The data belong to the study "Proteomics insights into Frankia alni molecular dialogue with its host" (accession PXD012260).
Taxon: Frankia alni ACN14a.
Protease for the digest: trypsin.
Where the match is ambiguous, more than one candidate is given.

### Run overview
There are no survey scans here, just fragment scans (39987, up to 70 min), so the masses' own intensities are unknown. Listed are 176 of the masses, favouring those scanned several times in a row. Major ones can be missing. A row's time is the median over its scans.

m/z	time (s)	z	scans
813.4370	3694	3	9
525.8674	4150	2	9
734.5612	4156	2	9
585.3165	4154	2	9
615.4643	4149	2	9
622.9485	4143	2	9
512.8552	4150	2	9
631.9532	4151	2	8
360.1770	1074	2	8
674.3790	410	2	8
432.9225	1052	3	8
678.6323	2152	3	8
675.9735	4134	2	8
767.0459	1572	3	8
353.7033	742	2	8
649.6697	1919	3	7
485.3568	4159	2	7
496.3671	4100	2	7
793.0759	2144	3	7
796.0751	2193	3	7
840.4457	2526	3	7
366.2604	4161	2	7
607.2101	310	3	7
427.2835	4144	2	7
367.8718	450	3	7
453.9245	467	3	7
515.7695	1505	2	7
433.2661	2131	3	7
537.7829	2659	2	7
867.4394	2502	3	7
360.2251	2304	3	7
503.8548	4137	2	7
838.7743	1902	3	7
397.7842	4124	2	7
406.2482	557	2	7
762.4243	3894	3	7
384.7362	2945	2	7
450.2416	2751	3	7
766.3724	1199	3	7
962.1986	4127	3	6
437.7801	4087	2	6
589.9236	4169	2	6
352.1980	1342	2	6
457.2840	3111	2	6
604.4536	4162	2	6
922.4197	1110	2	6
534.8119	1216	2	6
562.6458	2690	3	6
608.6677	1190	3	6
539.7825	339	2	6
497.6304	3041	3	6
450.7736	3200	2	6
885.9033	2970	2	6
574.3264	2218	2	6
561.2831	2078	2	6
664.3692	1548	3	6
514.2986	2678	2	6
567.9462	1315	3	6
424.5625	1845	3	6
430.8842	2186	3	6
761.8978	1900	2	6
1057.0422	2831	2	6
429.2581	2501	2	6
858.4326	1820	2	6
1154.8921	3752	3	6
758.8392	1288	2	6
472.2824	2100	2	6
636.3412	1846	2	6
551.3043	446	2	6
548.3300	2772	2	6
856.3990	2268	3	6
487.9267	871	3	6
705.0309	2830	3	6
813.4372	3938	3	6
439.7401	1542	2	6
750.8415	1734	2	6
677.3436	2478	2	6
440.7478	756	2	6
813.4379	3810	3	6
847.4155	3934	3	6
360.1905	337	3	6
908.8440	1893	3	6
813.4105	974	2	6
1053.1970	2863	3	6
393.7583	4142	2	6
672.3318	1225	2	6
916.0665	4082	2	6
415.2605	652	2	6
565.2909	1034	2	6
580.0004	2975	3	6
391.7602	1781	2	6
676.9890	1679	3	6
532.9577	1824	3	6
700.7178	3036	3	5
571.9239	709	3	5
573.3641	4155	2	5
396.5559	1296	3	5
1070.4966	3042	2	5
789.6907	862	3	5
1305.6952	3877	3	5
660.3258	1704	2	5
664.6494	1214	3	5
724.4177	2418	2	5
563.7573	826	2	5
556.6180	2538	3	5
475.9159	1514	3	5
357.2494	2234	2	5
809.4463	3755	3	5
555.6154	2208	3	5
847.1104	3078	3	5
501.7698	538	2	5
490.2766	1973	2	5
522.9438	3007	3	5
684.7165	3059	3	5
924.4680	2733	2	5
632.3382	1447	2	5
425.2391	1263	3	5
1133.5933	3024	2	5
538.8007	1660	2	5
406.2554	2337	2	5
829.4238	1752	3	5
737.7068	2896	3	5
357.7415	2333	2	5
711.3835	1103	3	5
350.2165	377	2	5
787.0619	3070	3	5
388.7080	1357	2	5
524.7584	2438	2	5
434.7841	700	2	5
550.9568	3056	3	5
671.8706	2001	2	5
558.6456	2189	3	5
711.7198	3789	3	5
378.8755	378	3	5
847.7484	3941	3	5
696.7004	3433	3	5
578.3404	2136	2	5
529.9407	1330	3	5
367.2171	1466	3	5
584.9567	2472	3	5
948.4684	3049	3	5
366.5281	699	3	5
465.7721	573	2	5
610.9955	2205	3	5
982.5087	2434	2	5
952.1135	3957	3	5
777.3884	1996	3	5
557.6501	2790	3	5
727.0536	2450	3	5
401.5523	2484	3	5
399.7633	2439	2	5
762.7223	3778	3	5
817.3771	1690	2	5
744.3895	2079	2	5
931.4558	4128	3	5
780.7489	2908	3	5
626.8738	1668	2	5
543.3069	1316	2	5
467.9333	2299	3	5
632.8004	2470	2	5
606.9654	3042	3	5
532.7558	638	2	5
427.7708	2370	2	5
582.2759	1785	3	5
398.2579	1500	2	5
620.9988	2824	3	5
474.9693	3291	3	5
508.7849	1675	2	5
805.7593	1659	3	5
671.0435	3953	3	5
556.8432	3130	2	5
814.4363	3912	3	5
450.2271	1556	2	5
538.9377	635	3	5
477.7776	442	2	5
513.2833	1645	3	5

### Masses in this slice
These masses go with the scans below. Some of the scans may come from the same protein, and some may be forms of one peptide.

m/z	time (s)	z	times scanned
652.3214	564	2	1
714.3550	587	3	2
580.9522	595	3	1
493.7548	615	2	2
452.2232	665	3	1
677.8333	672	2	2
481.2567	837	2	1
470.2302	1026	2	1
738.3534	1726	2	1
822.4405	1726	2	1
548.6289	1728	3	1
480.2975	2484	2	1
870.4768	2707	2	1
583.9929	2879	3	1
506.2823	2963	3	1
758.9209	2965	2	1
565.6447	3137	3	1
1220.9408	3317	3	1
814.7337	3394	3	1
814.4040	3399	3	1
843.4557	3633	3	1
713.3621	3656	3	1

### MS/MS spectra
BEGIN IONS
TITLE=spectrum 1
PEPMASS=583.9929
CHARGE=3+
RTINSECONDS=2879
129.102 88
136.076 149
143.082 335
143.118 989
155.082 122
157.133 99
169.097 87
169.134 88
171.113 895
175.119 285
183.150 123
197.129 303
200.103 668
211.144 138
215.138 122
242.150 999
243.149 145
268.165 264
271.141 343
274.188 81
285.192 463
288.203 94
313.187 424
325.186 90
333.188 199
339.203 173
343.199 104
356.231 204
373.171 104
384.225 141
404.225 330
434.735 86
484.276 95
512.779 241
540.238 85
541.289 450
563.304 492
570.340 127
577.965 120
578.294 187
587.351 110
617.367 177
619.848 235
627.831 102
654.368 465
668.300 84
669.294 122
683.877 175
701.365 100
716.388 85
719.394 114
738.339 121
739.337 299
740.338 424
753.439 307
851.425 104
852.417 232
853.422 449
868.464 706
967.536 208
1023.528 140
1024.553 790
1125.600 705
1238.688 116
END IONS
Ion assignments: int(AA) (143.08), a2 (143.12), b2 (171.11), y1 (175.12), int(LT-H2O) (197.13), int(AAG) (200.10), int(LT) (215.14), b3 (242.15), int(AAAG) (271.14), a4 (285.19), b4 (313.19), y3 (333.19), int(GALT) (343.20), a5 (356.23), int(TGVD) (373.17), b5 (384.23), y4 (404.23), y8 2+ (434.74), y10 2+ (512.78), y5 (541.29), y11 2+ (563.30), y12 2+ (619.85), y6 (654.37), y14 2+ (683.88), y15 2+ (719.39), y7 (753.44), y8 (868.46), y9 (967.54), y10 (1024.55), y11 (1125.60), y12 (1238.69)
Putative IDs:
  GLAAAGALTGVDVLHAGTR: secure, 99%

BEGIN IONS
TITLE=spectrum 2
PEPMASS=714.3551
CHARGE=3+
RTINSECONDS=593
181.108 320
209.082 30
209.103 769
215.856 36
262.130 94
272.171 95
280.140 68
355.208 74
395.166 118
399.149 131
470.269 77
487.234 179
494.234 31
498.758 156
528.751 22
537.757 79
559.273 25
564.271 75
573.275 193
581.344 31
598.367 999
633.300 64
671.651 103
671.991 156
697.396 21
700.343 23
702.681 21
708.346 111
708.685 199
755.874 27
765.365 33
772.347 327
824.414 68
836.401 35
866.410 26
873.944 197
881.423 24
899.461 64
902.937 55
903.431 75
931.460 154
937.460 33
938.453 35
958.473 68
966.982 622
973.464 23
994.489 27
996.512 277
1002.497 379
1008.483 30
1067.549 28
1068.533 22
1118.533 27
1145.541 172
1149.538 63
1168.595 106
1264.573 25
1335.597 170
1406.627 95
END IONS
Ion assignments: a2 (181.11), b2 (209.10), b3-H2O (262.13), b3 (280.14), int(PTR) (355.21), b4 (395.17), int(PGED) (399.15), b9 2+ (487.23), b5 (494.23), y9 2+ (498.76), b10-H2O 2+ (528.75), b10 2+ (537.76), b11-H2O 2+ (564.27), b11 2+ (573.28), y5-NH3 (581.34), y5 (598.37), precursor-H2O 3+ (708.35), precursor-NH3 3+ (708.69), y14 2+ (755.87), b15 2+ (772.35), y15 2+ (824.41), y16 2+ (873.94), y8 (899.46), y17 2+ (931.46), y18-NH3 2+ (958.47), y18 2+ (966.98), b9 (973.46), y9 (996.51), y19 2+ (1002.50), y10 (1067.55), b11 (1145.54), y11 (1168.60)
Putative IDs:
  HAADVHRADTAPGEDPTRPK: secure, 99%

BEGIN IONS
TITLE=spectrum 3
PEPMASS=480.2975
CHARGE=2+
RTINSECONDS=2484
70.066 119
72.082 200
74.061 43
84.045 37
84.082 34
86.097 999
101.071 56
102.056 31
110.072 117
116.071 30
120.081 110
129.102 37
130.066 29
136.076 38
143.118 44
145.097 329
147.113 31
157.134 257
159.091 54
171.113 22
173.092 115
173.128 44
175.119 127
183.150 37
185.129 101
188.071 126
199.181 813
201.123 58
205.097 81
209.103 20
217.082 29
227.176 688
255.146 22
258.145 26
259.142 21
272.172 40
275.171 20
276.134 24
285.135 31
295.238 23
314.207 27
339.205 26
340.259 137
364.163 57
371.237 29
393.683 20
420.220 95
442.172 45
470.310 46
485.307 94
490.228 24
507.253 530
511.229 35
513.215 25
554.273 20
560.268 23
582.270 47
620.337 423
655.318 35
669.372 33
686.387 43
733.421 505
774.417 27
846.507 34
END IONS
Ion assignments: T immonium (74.06), L/I immonium (86.10), int(IS-CO) (173.13), y1 (175.12), a2 (199.18), int(IS) (201.12), b2 (227.18), int(ISG) (258.15), y2-NH3 (259.14), int(LIS) (314.21), b3 (340.26), y4 (420.22), y5-NH3 (490.23), y5 (507.25), y6 (620.34), y7 (733.42), y8 (846.51)
Putative IDs:
  LLLISGSTR: secure, 99%

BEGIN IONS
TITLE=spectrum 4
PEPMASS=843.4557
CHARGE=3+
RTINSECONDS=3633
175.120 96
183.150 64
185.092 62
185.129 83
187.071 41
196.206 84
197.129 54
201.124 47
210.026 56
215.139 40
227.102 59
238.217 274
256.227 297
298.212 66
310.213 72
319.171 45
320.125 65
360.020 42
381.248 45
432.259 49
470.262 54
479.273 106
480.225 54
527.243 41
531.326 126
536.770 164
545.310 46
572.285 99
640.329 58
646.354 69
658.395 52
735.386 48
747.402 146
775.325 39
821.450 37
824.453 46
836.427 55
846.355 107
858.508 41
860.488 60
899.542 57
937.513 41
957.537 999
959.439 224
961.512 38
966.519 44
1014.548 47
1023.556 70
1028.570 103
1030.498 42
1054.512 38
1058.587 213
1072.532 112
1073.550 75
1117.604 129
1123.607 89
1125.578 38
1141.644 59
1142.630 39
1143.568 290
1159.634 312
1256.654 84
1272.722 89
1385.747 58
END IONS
Ion assignments: y1 (175.12), int(AI) (185.13), int(LT-H2O) (197.13), int(LS) (201.12), int(LT) (215.14), int(PE) (227.10), int(AIL) (298.21), y3 (319.17), b3 (320.13), y4 (432.26), y9-H2O 2+ (470.26), y9 2+ (479.27), int(PETQA) (527.24), y5 (531.33), int(PETQAI) (640.33), y6 (646.35), y7 (747.40), b7 (775.33), b8 (846.36), y8 (860.49), y9 (957.54), b9 (959.44), b10-H2O (1054.51), y10 (1058.59), b10 (1072.53), b11 (1143.57), y11 (1159.63), b12 (1256.65), y12 (1272.72)
Putative IDs:
  FGDPETQAILALLTTPLTDVLSGR: secure, 99%

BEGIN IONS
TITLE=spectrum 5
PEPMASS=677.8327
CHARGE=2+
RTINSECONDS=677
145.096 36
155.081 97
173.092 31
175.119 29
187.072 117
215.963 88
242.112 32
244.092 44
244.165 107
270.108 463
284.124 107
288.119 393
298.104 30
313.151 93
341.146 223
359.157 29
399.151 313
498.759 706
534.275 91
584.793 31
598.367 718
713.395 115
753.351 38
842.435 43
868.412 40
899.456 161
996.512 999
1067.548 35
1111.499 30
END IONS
Compared with scan 2, this peptide measures about 786.39 Da lighter. Recurring here: that scan's y5, y8, y9, y9 2+ and y10. Shifted by that mass: scan 2's b9 to 187.07 (b2 here), b11 to 359.16 (b4 here).
Ion assignments: int(TA-CO) (145.10), int(PG) (155.08), int(TA) (173.09), b2 (187.07), y2 (244.17), b3-H2O (270.11), int(PGE) (284.12), b3 (288.12), b4-H2O (341.15), b4 (359.16), int(PGED) (399.15), y9 2+ (498.76), y10 2+ (534.28), y5 (598.37), y6 (713.40), y7 (842.44), y8 (899.46), y9 (996.51), y10 (1067.55), b11 (1111.50)
Putative IDs:
  ADTAPGEDPTRPK: secure, 99%

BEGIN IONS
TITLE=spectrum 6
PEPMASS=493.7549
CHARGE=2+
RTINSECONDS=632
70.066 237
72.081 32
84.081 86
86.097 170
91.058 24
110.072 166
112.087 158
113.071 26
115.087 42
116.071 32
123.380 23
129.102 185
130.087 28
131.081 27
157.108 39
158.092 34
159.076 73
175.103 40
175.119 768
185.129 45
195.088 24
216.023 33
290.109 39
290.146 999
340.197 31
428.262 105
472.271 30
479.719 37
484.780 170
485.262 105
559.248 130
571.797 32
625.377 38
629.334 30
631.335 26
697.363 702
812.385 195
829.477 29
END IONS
Ion assignments: P immonium (70.07), L/I immonium (86.10), R-NH3 immonium (112.09), a2 (131.08), y1-H2O (157.11), y1-NH3 (158.09), b2 (159.08), y1 (175.12), y2 (290.15), b4 (428.26), y5 (559.25), b7 (697.36), b8 (812.39)
Putative IDs:
  ASLRGPDDR: probable, 95%

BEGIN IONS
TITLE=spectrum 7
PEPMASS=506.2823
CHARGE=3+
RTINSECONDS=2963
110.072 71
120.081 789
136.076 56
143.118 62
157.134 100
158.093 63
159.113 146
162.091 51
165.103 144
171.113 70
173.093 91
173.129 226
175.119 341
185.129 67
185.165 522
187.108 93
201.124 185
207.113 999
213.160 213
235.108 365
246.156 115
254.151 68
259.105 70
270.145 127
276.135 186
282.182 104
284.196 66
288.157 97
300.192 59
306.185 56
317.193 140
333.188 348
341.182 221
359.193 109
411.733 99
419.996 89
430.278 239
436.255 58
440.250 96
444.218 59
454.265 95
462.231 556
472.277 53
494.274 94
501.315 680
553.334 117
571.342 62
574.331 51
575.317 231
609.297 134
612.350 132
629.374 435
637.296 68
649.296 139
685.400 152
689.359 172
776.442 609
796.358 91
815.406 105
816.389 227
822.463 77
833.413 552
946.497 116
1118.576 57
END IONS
Ion assignments: y1-NH3 (158.09), y1 (175.12), a2 (185.17), b2 (213.16), y2 (246.16), int(GSN) (259.11), int(SVT-H2O) (270.15), b3-H2O (282.18), int(SVT) (288.16), b3 (300.19), y3 (333.19), int(SVTA) (359.19), y4-H2O (444.22), y4 (462.23), b6-H2O (553.33), b6 (571.34), y5 (575.32), y6 (689.36), y8-H2O (815.41), y8-NH3 (816.39), y8 (833.41), y9 (946.50), y11 (1118.58)
Putative IDs:
  VLSVTAIGSNLESAR: secure, 99%
Looks chimeric with: RFESEFLDYVGR/3 at m/z 506.58, with y4 (494.27), y5 (609.30), b5 (649.30), b6 (796.36)

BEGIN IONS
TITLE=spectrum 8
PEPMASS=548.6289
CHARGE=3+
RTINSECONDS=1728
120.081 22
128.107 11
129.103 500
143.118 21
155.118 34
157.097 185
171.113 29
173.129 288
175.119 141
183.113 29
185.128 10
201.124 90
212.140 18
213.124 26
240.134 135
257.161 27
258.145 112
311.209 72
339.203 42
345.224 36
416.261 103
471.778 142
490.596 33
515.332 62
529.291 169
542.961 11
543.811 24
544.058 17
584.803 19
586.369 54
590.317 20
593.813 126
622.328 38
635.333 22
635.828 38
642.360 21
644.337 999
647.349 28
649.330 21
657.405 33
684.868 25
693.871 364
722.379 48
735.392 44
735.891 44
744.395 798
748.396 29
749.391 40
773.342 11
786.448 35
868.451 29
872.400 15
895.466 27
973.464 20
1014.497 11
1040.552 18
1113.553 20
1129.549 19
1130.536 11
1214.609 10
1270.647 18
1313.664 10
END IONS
Ion assignments: a2 (129.10), int(AV-CO) (143.12), b2 (157.10), int(AV) (171.11), int(VT-CO) (173.13), y1 (175.12), int(VT-H2O) (183.11), int(VT) (201.12), b3-H2O (240.13), y2-NH3 (257.16), b3 (258.15), b4-H2O (339.20), y3 (345.22), y4 (416.26), y9 2+ (471.78), y5 (515.33), y10 2+ (529.29), y11-H2O 2+ (584.80), y6 (586.37), y11 2+ (593.81), y12-H2O 2+ (635.33), y12-NH3 2+ (635.83), y12 2+ (644.34), y7 (657.41), y13-H2O 2+ (684.87), y13 2+ (693.87), y14 2+ (744.40), y8 (786.45), y10-NH3 (1040.55), b11 (1129.55), y12-NH3 (1270.65)
Putative IDs:
  GVTVTEDREAAVAAVR: secure, 99%

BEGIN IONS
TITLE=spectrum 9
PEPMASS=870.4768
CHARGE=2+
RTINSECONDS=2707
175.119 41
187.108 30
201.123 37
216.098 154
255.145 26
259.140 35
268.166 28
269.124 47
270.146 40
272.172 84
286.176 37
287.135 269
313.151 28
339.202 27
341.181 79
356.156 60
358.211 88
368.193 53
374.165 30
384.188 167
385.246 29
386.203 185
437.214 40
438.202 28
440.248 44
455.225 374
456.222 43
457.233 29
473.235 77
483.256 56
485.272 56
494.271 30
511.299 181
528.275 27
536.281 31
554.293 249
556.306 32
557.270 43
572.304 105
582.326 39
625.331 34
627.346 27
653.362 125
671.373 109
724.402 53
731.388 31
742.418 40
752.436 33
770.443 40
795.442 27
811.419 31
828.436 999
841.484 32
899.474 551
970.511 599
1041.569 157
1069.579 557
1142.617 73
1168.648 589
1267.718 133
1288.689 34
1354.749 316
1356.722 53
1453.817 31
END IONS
Ion assignments: y1 (175.12), int(VS) (187.11), b3 (216.10), y2-NH3 (255.15), a4 (259.14), int(VSV-H2O) (268.17), b4-H2O (269.12), y2 (272.17), int(VSV) (286.18), b4 (287.14), int(VAAP) (339.20), a5 (358.21), b5-H2O (368.19), int(VSVV) (385.25), b5 (386.20), b6-H2O (455.23), b6 (473.24), y5-NH3 (494.27), y5 (511.30), b7-H2O (554.29), int(PGYPAA) (557.27), b7 (572.30), b8-H2O (653.36), b8 (671.37), y7 (731.39), b9-H2O (752.44), b9 (770.44), y8 (828.44), b10 (841.48), y9 (899.47), y10 (970.51), y11 (1069.58), y12 (1168.65), y13 (1267.72), y14 (1354.75), y15 (1453.82)
Putative IDs:
  SGAAVSVVVAAPGYPAAPR: secure, 99%

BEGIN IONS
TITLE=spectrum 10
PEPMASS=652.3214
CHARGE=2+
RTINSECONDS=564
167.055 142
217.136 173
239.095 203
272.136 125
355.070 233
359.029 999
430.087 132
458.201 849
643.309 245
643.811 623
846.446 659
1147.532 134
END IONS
Ion assignments: b2 (272.14), b4 (458.20), precursor-H2O 2+ (643.31), precursor-NH3 2+ (643.81), y9 (846.45), y12 (1147.53)
Putative IDs:
  RDADGQVVSSGGR: probable, 90%

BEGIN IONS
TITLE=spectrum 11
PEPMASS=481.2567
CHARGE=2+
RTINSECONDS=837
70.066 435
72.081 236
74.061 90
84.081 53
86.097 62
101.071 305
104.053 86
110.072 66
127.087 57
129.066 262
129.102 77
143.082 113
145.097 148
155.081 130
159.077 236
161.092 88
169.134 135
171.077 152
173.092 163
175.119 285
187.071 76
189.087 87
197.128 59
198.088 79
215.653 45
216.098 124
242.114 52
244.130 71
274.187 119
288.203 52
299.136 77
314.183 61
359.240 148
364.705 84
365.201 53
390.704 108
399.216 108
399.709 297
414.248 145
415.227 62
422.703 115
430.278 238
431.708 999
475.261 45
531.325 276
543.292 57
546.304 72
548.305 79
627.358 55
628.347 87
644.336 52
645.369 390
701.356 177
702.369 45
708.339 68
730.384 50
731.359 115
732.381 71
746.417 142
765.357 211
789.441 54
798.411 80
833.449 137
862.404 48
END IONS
Ion assignments: T immonium (74.06), L/I immonium (86.10), a2 (101.07), b2 (129.07), y1 (175.12), b3-H2O (198.09), b3 (216.10), int(TAA) (244.13), y2 (288.20), b4-H2O (299.14), y6-H2O 2+ (314.18), y3 (359.24), y7-H2O 2+ (364.71), y7-NH3 2+ (365.20), y4 (430.28), y5 (531.33), y6-H2O (627.36), y6-NH3 (628.35), y6 (645.37), y7 (746.42), y8 (833.45)
Putative IDs:
  GASTNTAALR: secure, 99%

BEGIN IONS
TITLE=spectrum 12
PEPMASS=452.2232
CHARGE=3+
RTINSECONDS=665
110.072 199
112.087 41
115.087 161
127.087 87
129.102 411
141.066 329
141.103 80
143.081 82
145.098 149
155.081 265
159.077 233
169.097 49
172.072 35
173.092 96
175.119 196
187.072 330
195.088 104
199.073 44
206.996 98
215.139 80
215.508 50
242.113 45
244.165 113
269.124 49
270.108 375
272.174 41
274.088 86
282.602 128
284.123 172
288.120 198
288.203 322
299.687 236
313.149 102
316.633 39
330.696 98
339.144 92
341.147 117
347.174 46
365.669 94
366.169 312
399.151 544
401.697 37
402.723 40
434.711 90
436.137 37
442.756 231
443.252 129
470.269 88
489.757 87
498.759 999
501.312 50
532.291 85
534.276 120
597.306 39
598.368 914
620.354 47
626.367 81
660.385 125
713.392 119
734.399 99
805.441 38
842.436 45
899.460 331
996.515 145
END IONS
The same neutral mass as scan 5, in a different charge state and at about the same time. Shared peaks include scan 5's y2, y5, y6, y7, y8, y9, y9 2+ and y10 2+.
Ion assignments: R-NH3 immonium (112.09), int(PG-CO) (127.09), y1-H2O (129.10), int(AP-CO) (141.10), int(TA-CO) (145.10), int(PG) (155.08), a2 (159.08), int(AP) (169.10), int(TA) (173.09), b2 (187.07), y2 (244.17), b3-H2O (270.11), int(PGE) (284.12), b3 (288.12), y5 2+ (299.69), b4-H2O (341.15), int(PGED) (399.15), y9-H2O 2+ (489.76), y9 2+ (498.76), y4 (501.31), y10 2+ (534.28), y5 (598.37), y6 (713.39), y7 (842.44), y8 (899.46), y9 (996.52)
Putative IDs:
  ADTAPGEDPTRPK: secure, 99%

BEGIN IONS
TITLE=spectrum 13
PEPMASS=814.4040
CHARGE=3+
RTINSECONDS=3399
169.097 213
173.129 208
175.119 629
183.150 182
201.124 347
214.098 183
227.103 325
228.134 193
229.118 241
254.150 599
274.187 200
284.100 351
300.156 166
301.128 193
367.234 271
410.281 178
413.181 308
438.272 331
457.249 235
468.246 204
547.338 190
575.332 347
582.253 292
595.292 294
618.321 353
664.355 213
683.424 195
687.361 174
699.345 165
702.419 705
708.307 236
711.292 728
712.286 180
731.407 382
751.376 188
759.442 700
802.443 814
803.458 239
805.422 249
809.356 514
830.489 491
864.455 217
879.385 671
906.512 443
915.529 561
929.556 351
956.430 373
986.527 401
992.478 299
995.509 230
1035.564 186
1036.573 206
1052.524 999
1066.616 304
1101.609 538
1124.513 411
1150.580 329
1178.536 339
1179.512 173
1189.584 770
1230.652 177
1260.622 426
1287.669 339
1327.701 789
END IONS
Ion assignments: y3 2+ (173.13), int(LAD) (300.16), int(PALAD) (468.25), b5 (582.25), y6 (702.42), b6 (711.29), y7 (759.44), b8 (879.39), y8 (906.51), b9 (992.48), y10 (1150.58), b11 (1178.54)
Putative IDs:
  DHTEVEPALADLDEFGPPYVVK: secure, 99%
Looks chimeric with: WNPEWLAITDQVR/2 at m/z 814.42, with y1 (175.12), y2 (274.19), b2 (301.13), y5 (618.32), y6 (731.41), y7 (802.44), y8 (915.53), y9 (1101.61), y10 (1230.65), y11 (1327.70)

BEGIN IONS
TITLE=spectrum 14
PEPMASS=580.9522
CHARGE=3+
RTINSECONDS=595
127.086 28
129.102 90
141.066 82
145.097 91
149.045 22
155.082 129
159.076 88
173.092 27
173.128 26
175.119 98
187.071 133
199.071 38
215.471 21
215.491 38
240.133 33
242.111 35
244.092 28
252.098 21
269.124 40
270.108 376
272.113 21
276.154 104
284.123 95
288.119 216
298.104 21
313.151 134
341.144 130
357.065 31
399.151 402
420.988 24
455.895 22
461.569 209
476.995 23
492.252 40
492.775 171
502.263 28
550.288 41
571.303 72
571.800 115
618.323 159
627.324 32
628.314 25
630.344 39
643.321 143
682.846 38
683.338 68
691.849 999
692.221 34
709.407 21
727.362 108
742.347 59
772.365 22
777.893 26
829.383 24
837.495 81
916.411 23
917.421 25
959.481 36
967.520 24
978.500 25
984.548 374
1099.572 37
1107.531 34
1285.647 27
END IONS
Compared with scan 5, the neutral mass is about 386.18 Da heavier. Recurring here: scan 5's b2 and b3. Moved by the same mass, divided by the ion's charge: that scan's y2 to 630.34 (y5 here), y5 to 984.55 (y8 here), y6 to 1099.57 (y9 here), y8 to 1285.65 (y11 here), y9 2+ to 691.85 (y12 2+ here).
Ion assignments: int(PG-CO) (127.09), int(TA-CO) (145.10), int(PG) (155.08), a2 (159.08), int(TA) (173.09), b2 (187.07), b3-H2O (270.11), y2 (276.15), int(PGE) (284.12), b3 (288.12), b4-H2O (341.14), int(PGED) (399.15), y8 2+ (492.78), y9 2+ (550.29), y5 (630.34), y11 2+ (643.32), y12-H2O 2+ (682.85), y12-NH3 2+ (683.34), y12 2+ (691.85), y13 2+ (727.36), y14 2+ (777.89), y8-NH3 (967.52), y8 (984.55), y9 (1099.57), y11 (1285.65)
Putative IDs:
  ADTAPGEDPTRPKEKE: secure, 99%

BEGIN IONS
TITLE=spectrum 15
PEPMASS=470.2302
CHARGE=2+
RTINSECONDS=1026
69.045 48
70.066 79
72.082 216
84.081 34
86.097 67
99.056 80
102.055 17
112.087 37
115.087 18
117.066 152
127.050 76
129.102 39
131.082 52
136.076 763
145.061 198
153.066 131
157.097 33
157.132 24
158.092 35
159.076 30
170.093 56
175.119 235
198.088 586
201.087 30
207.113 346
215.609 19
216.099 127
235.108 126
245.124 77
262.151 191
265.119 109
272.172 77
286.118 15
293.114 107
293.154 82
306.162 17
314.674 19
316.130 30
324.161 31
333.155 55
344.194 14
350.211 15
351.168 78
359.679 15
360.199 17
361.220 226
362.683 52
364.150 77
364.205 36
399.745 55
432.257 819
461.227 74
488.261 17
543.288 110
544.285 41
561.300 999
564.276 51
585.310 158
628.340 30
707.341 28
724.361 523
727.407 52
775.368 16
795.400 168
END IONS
Ion assignments: V immonium (72.08), E immonium (102.06), R-NH3 immonium (112.09), a2 (117.07), b2-H2O (127.05), int(SA-CO) (131.08), Y immonium (136.08), b2 (145.06), y1-NH3 (158.09), int(SA) (159.08), y1 (175.12), b3-H2O (198.09), int(EA) (201.09), int(AY-CO) (207.11), b3 (216.10), int(AY) (235.11), y2-NH3 (245.12), y2 (262.15), int(YE-CO) (265.12), int(YE) (293.11), y3-NH3 (344.19), y3 (361.22), y6 2+ (362.68), int(AYE) (364.15), y4 (432.26), precursor-H2O 2+ (461.23), y5-H2O (543.29), y5 (561.30), y6-NH3 (707.34), y6 (724.36), y7 (795.40)
Putative IDs:
  GSAYEAVSR: secure, 99%

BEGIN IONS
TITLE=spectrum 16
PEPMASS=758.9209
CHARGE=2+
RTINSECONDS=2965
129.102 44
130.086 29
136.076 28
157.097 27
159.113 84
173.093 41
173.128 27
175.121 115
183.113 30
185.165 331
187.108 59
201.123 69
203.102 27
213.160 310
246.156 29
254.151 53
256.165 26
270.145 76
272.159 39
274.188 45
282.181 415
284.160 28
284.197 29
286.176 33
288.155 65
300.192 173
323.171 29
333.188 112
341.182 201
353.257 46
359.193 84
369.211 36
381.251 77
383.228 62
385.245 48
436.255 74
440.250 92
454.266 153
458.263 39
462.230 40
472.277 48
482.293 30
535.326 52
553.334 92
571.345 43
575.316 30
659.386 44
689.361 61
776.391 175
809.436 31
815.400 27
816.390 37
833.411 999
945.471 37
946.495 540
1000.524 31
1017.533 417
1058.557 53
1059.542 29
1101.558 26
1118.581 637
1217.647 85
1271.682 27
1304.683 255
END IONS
The same neutral mass as scan 7, at another charge and at about the same time. The peaks in common include that scan's y2, y3, y4, y5, y6, y8, y9 and y11.
Ion assignments: int(SV-CO) (159.11), int(TA) (173.09), int(LS-CO) (173.13), y1 (175.12), int(LS-H2O) (183.11), a2 (185.17), int(SV) (187.11), int(LS) (201.12), b2 (213.16), y2 (246.16), int(VTA-H2O) (254.15), int(SVT-H2O) (270.15), int(VTA) (272.16), b3-H2O (282.18), int(TAI) (286.18), int(SVT) (288.16), b3 (300.19), y3 (333.19), int(SVTA) (359.19), b4-H2O (381.25), int(VTAI) (385.25), y4 (462.23), b5-H2O (482.29), b6-H2O (553.33), b6 (571.35), y5 (575.32), y6 (689.36), y7 (776.39), y8-H2O (815.40), y8-NH3 (816.39), y8 (833.41), y9 (946.50), y10 (1017.53), y11-NH3 (1101.56), y11 (1118.58), y12 (1217.65), b13 (1271.68), y13 (1304.68)
Putative IDs:
  VLSVTAIGSNLESAR: secure, 99%

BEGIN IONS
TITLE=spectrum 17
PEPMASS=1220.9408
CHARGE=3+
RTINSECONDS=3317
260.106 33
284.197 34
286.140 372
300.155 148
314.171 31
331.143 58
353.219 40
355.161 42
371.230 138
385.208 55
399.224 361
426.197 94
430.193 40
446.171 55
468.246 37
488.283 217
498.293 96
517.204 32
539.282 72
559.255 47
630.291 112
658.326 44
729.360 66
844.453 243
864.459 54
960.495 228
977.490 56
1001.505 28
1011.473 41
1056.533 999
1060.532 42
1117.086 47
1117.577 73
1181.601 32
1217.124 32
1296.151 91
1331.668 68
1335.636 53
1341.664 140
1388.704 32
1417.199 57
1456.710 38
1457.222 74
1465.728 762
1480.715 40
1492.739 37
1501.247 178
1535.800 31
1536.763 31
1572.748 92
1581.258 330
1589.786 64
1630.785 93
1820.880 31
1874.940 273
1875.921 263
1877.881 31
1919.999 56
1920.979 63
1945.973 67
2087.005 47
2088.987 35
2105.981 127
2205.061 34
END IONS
Ion assignments: int(VC(cam)) (260.11), int(ALV) (284.20), b3 (286.14), int(DAL) (300.16), int(AEL) (314.17), int(VC(cam)A) (331.14), a4 (371.23), int(AELA) (385.21), b4 (399.22), y4 (488.28), b5 (498.29), b6 (658.33), b7 (729.36), y8 (844.45), y18 2+ (960.50), y10 (1056.53), y20 2+ (1060.53), y21 2+ (1117.09), y22 2+ (1181.60), y23 2+ (1217.12), y25 2+ (1296.15), y26 2+ (1331.67), y13 (1341.66), y27 2+ (1388.70), y28 2+ (1417.20), y29-NH3 2+ (1457.22), y29 2+ (1465.73), y30-NH3 2+ (1492.74), y30 2+ (1501.25), y31-NH3 2+ (1572.75), y31 2+ (1581.26), y32 2+ (1630.79), y18 (1920.00)
Putative IDs:
  VDALVC(cam)APGNAGTAELAEPRPLDVADPDAVADLAER at M+2: secure, 99%

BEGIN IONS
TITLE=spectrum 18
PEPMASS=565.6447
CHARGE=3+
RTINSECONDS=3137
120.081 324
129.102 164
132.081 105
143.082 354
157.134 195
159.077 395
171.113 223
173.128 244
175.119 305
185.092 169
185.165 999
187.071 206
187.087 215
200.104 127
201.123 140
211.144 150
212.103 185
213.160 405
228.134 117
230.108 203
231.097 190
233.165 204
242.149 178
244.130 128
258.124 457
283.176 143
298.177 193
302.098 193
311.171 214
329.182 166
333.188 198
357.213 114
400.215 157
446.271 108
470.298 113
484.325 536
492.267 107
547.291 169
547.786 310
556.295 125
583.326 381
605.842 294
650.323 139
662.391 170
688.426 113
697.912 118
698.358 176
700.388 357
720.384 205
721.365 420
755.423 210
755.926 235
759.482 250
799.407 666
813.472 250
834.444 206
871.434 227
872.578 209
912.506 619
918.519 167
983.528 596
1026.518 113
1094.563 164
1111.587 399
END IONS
Ion assignments: b2 (143.08), y1 (175.12), int(ALG) (242.15), int(TVQ-H2O) (311.17), int(TVQ) (329.18), y3 (333.19), y4 (446.27), y9 2+ (492.27), y10-H2O 2+ (547.29), y10-NH3 2+ (547.79), y10 2+ (556.30), y5 (583.33), y6 (698.36), y14 2+ (720.38), y7 (799.41), y9 (983.53), y10 (1111.59)
Putative IDs:
  AALGATVQAITDHLSAR: secure, 99%

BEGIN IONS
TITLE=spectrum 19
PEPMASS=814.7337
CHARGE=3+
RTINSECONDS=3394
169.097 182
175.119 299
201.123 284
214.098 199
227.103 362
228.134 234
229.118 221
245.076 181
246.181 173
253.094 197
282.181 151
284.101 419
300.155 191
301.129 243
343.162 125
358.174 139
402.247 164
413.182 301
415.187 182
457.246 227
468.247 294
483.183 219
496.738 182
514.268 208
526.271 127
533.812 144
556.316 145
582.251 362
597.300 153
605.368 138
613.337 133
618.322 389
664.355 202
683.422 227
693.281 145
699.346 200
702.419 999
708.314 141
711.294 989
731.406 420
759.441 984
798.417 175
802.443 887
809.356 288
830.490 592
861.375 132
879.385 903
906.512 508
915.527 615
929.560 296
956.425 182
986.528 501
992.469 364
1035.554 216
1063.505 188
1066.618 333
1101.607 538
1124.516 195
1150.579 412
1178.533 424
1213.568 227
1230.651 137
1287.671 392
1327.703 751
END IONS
Ion assignments: y2 (246.18), b2 (253.09), int(PAL) (282.18), int(LAD) (300.16), int(PPY) (358.17), int(PPYV) (457.25), int(PALAD) (468.25), b4 (483.18), b9 2+ (496.74), int(PPYVV) (556.32), b5 (582.25), y5 (605.37), b6-H2O (693.28), y6 (702.42), b6 (711.29), y7 (759.44), b8-H2O (861.38), b8 (879.39), y8 (906.51), b9 (992.47), y9 (1035.55), b10 (1063.51), y10 (1150.58), b11 (1178.53)
Putative IDs:
  DHTEVEPALADLDEFGPPYVVK at M+1: secure, 99%

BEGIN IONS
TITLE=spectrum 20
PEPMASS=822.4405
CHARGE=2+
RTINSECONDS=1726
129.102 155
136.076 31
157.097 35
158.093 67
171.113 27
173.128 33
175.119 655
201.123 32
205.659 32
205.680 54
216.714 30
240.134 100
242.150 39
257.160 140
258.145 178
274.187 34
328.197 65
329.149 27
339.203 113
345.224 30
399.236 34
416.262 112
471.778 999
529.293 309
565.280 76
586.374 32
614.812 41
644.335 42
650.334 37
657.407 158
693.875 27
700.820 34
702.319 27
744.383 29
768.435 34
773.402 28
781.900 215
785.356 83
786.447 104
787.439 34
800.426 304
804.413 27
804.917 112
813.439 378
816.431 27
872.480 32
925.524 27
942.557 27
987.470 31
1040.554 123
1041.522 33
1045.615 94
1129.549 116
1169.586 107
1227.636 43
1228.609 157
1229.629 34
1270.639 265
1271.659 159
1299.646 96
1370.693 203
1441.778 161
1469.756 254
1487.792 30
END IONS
Same neutral mass as scan 8, at another charge and at about the same time. Recurring here: that scan's y6, y7, y8, y9 2+, y10 2+, y12 2+, y13 2+ and y14 2+.
Ion assignments: a2 (129.10), b2 (157.10), y1-NH3 (158.09), int(AV) (171.11), int(VT-CO) (173.13), y1 (175.12), int(VT) (201.12), b3-H2O (240.13), int(AAV) (242.15), y2-NH3 (257.16), b3 (258.15), y2 (274.19), y3-NH3 (328.20), b4-H2O (339.20), y3 (345.22), y4-NH3 (399.24), y4 (416.26), y9 2+ (471.78), y10 2+ (529.29), b11 2+ (565.28), y6 (586.37), b12 2+ (614.81), y12 2+ (644.34), b13 2+ (650.33), y7 (657.41), y13 2+ (693.88), b7 (702.32), y14 2+ (744.38), y8-H2O (768.44), y8 (786.45), precursor-H2O 2+ (813.44), y9-NH3 (925.52), y9 (942.56), b9 (987.47), y10-NH3 (1040.55), b11 (1129.55), y11-NH3 (1169.59), b12 (1228.61), y12-NH3 (1270.64), a13 (1271.66), b13 (1299.65), b14 (1370.69), b15 (1469.76), y14 (1487.79)
Putative IDs:
  GVTVTEDREAAVAAVR: secure, 99%

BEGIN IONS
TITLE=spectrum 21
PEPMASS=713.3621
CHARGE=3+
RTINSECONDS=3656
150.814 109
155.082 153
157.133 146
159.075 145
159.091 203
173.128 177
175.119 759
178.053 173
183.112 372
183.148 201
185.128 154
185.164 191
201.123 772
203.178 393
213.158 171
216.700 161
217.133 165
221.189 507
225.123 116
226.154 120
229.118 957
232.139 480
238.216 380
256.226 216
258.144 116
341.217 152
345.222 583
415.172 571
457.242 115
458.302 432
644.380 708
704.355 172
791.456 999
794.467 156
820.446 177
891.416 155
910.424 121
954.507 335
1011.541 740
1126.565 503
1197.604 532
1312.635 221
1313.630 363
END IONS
Ion assignments: no assignments
Putative IDs: not identified

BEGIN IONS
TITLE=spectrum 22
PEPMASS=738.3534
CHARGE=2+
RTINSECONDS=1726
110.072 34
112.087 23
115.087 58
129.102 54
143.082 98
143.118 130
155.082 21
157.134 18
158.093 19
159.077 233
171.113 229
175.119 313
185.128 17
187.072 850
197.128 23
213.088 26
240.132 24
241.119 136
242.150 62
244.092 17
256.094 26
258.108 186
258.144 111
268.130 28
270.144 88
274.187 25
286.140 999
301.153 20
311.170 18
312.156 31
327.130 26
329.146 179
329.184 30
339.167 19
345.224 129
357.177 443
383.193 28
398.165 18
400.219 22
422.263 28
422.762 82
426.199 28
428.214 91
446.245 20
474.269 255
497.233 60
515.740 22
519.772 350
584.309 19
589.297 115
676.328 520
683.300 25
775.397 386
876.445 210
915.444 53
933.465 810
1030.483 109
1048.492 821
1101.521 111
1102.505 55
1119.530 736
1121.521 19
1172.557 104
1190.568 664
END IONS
Ion assignments: R-NH3 immonium (112.09), int(AA-CO) (115.09), int(AA) (143.08), int(AV-CO) (143.12), y1-NH3 (158.09), a2 (159.08), int(AV) (171.11), y1 (175.12), b2 (187.07), int(AVA) (242.15), int(ADG) (244.09), int(AAD) (258.11), a3 (258.14), b3-H2O (268.13), y2 (274.19), b3 (286.14), a4 (329.18), b4-H2O (339.17), y3 (345.22), b4 (357.18), a5 (400.22), b5 (428.21), y4 (474.27), y10-H2O 2+ (515.74), y5 (589.30), y6 (676.33), b8-H2O (683.30), y7 (775.40), y8 (876.45), y9 (933.47), y10-H2O (1030.48), y10 (1048.49), y11-H2O (1101.52), y11-NH3 (1102.51), y11 (1119.53), y12-H2O (1172.56), y12 (1190.57)
Putative IDs:
  DAVAADGTVSDEAVR: secure, 99%

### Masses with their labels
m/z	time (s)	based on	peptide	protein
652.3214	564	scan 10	RDADGQVVSSGGR	purD
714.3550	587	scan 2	HAADVHRADTAPGEDPTRPK	purD
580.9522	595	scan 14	ADTAPGEDPTRPKEKE	purD
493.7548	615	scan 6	ASLRGPDDR	purD
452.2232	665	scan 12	ADTAPGEDPTRPK	purD
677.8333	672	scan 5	ADTAPGEDPTRPK	purD
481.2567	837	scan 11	GASTNTAALR	NADPH-dependent FMN reductase (Q0REB3)
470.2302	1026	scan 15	GSAYEAVSR	purD
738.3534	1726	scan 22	DAVAADGTVSDEAVR	NADPH-dependent FMN reductase (Q0REB3)
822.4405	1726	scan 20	GVTVTEDREAAVAAVR	purD
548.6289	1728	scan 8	GVTVTEDREAAVAAVR	purD
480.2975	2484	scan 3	LLLISGSTR	NADPH-dependent FMN reductase (Q0REB3)
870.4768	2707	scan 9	SGAAVSVVVAAPGYPAAPR	purD
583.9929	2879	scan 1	GLAAAGALTGVDVLHAGTR	purD
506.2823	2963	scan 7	VLSVTAIGSNLESAR	purD
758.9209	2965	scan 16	VLSVTAIGSNLESAR	purD
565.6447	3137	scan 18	AALGATVQAITDHLSAR	NADPH-dependent FMN reductase (Q0REB3)
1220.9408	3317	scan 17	VDALVC(cam)APGNAGTAELAEPRPLDVADPDAVADLAER at M+2	purD
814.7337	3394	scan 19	DHTEVEPALADLDEFGPPYVVK at M+1	purD
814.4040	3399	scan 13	DHTEVEPALADLDEFGPPYVVK	purD
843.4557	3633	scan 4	FGDPETQAILALLTTPLTDVLSGR	purD
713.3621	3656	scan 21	no label	-

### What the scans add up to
- Scans 1, 2, 4, 5, 6, 7, 8, 9, 10, 12, 13, 14, 15, 16, 17, 19 and 20: 13 peptides of Phosphoribosylamine--glycine ligase (purD, Q0RBA0). These scans cover residues 25-60, 122-143, 152-176, 284-307, 314-332, 339-394 and 414-436 of its 436 residues.
- Scans 3, 11, 18 and 22: 4 peptides of NADPH-dependent FMN reductase (FRAAL5564, Q0REB3). These scans cover residues 9-27 and 152-183 of its 193 residues.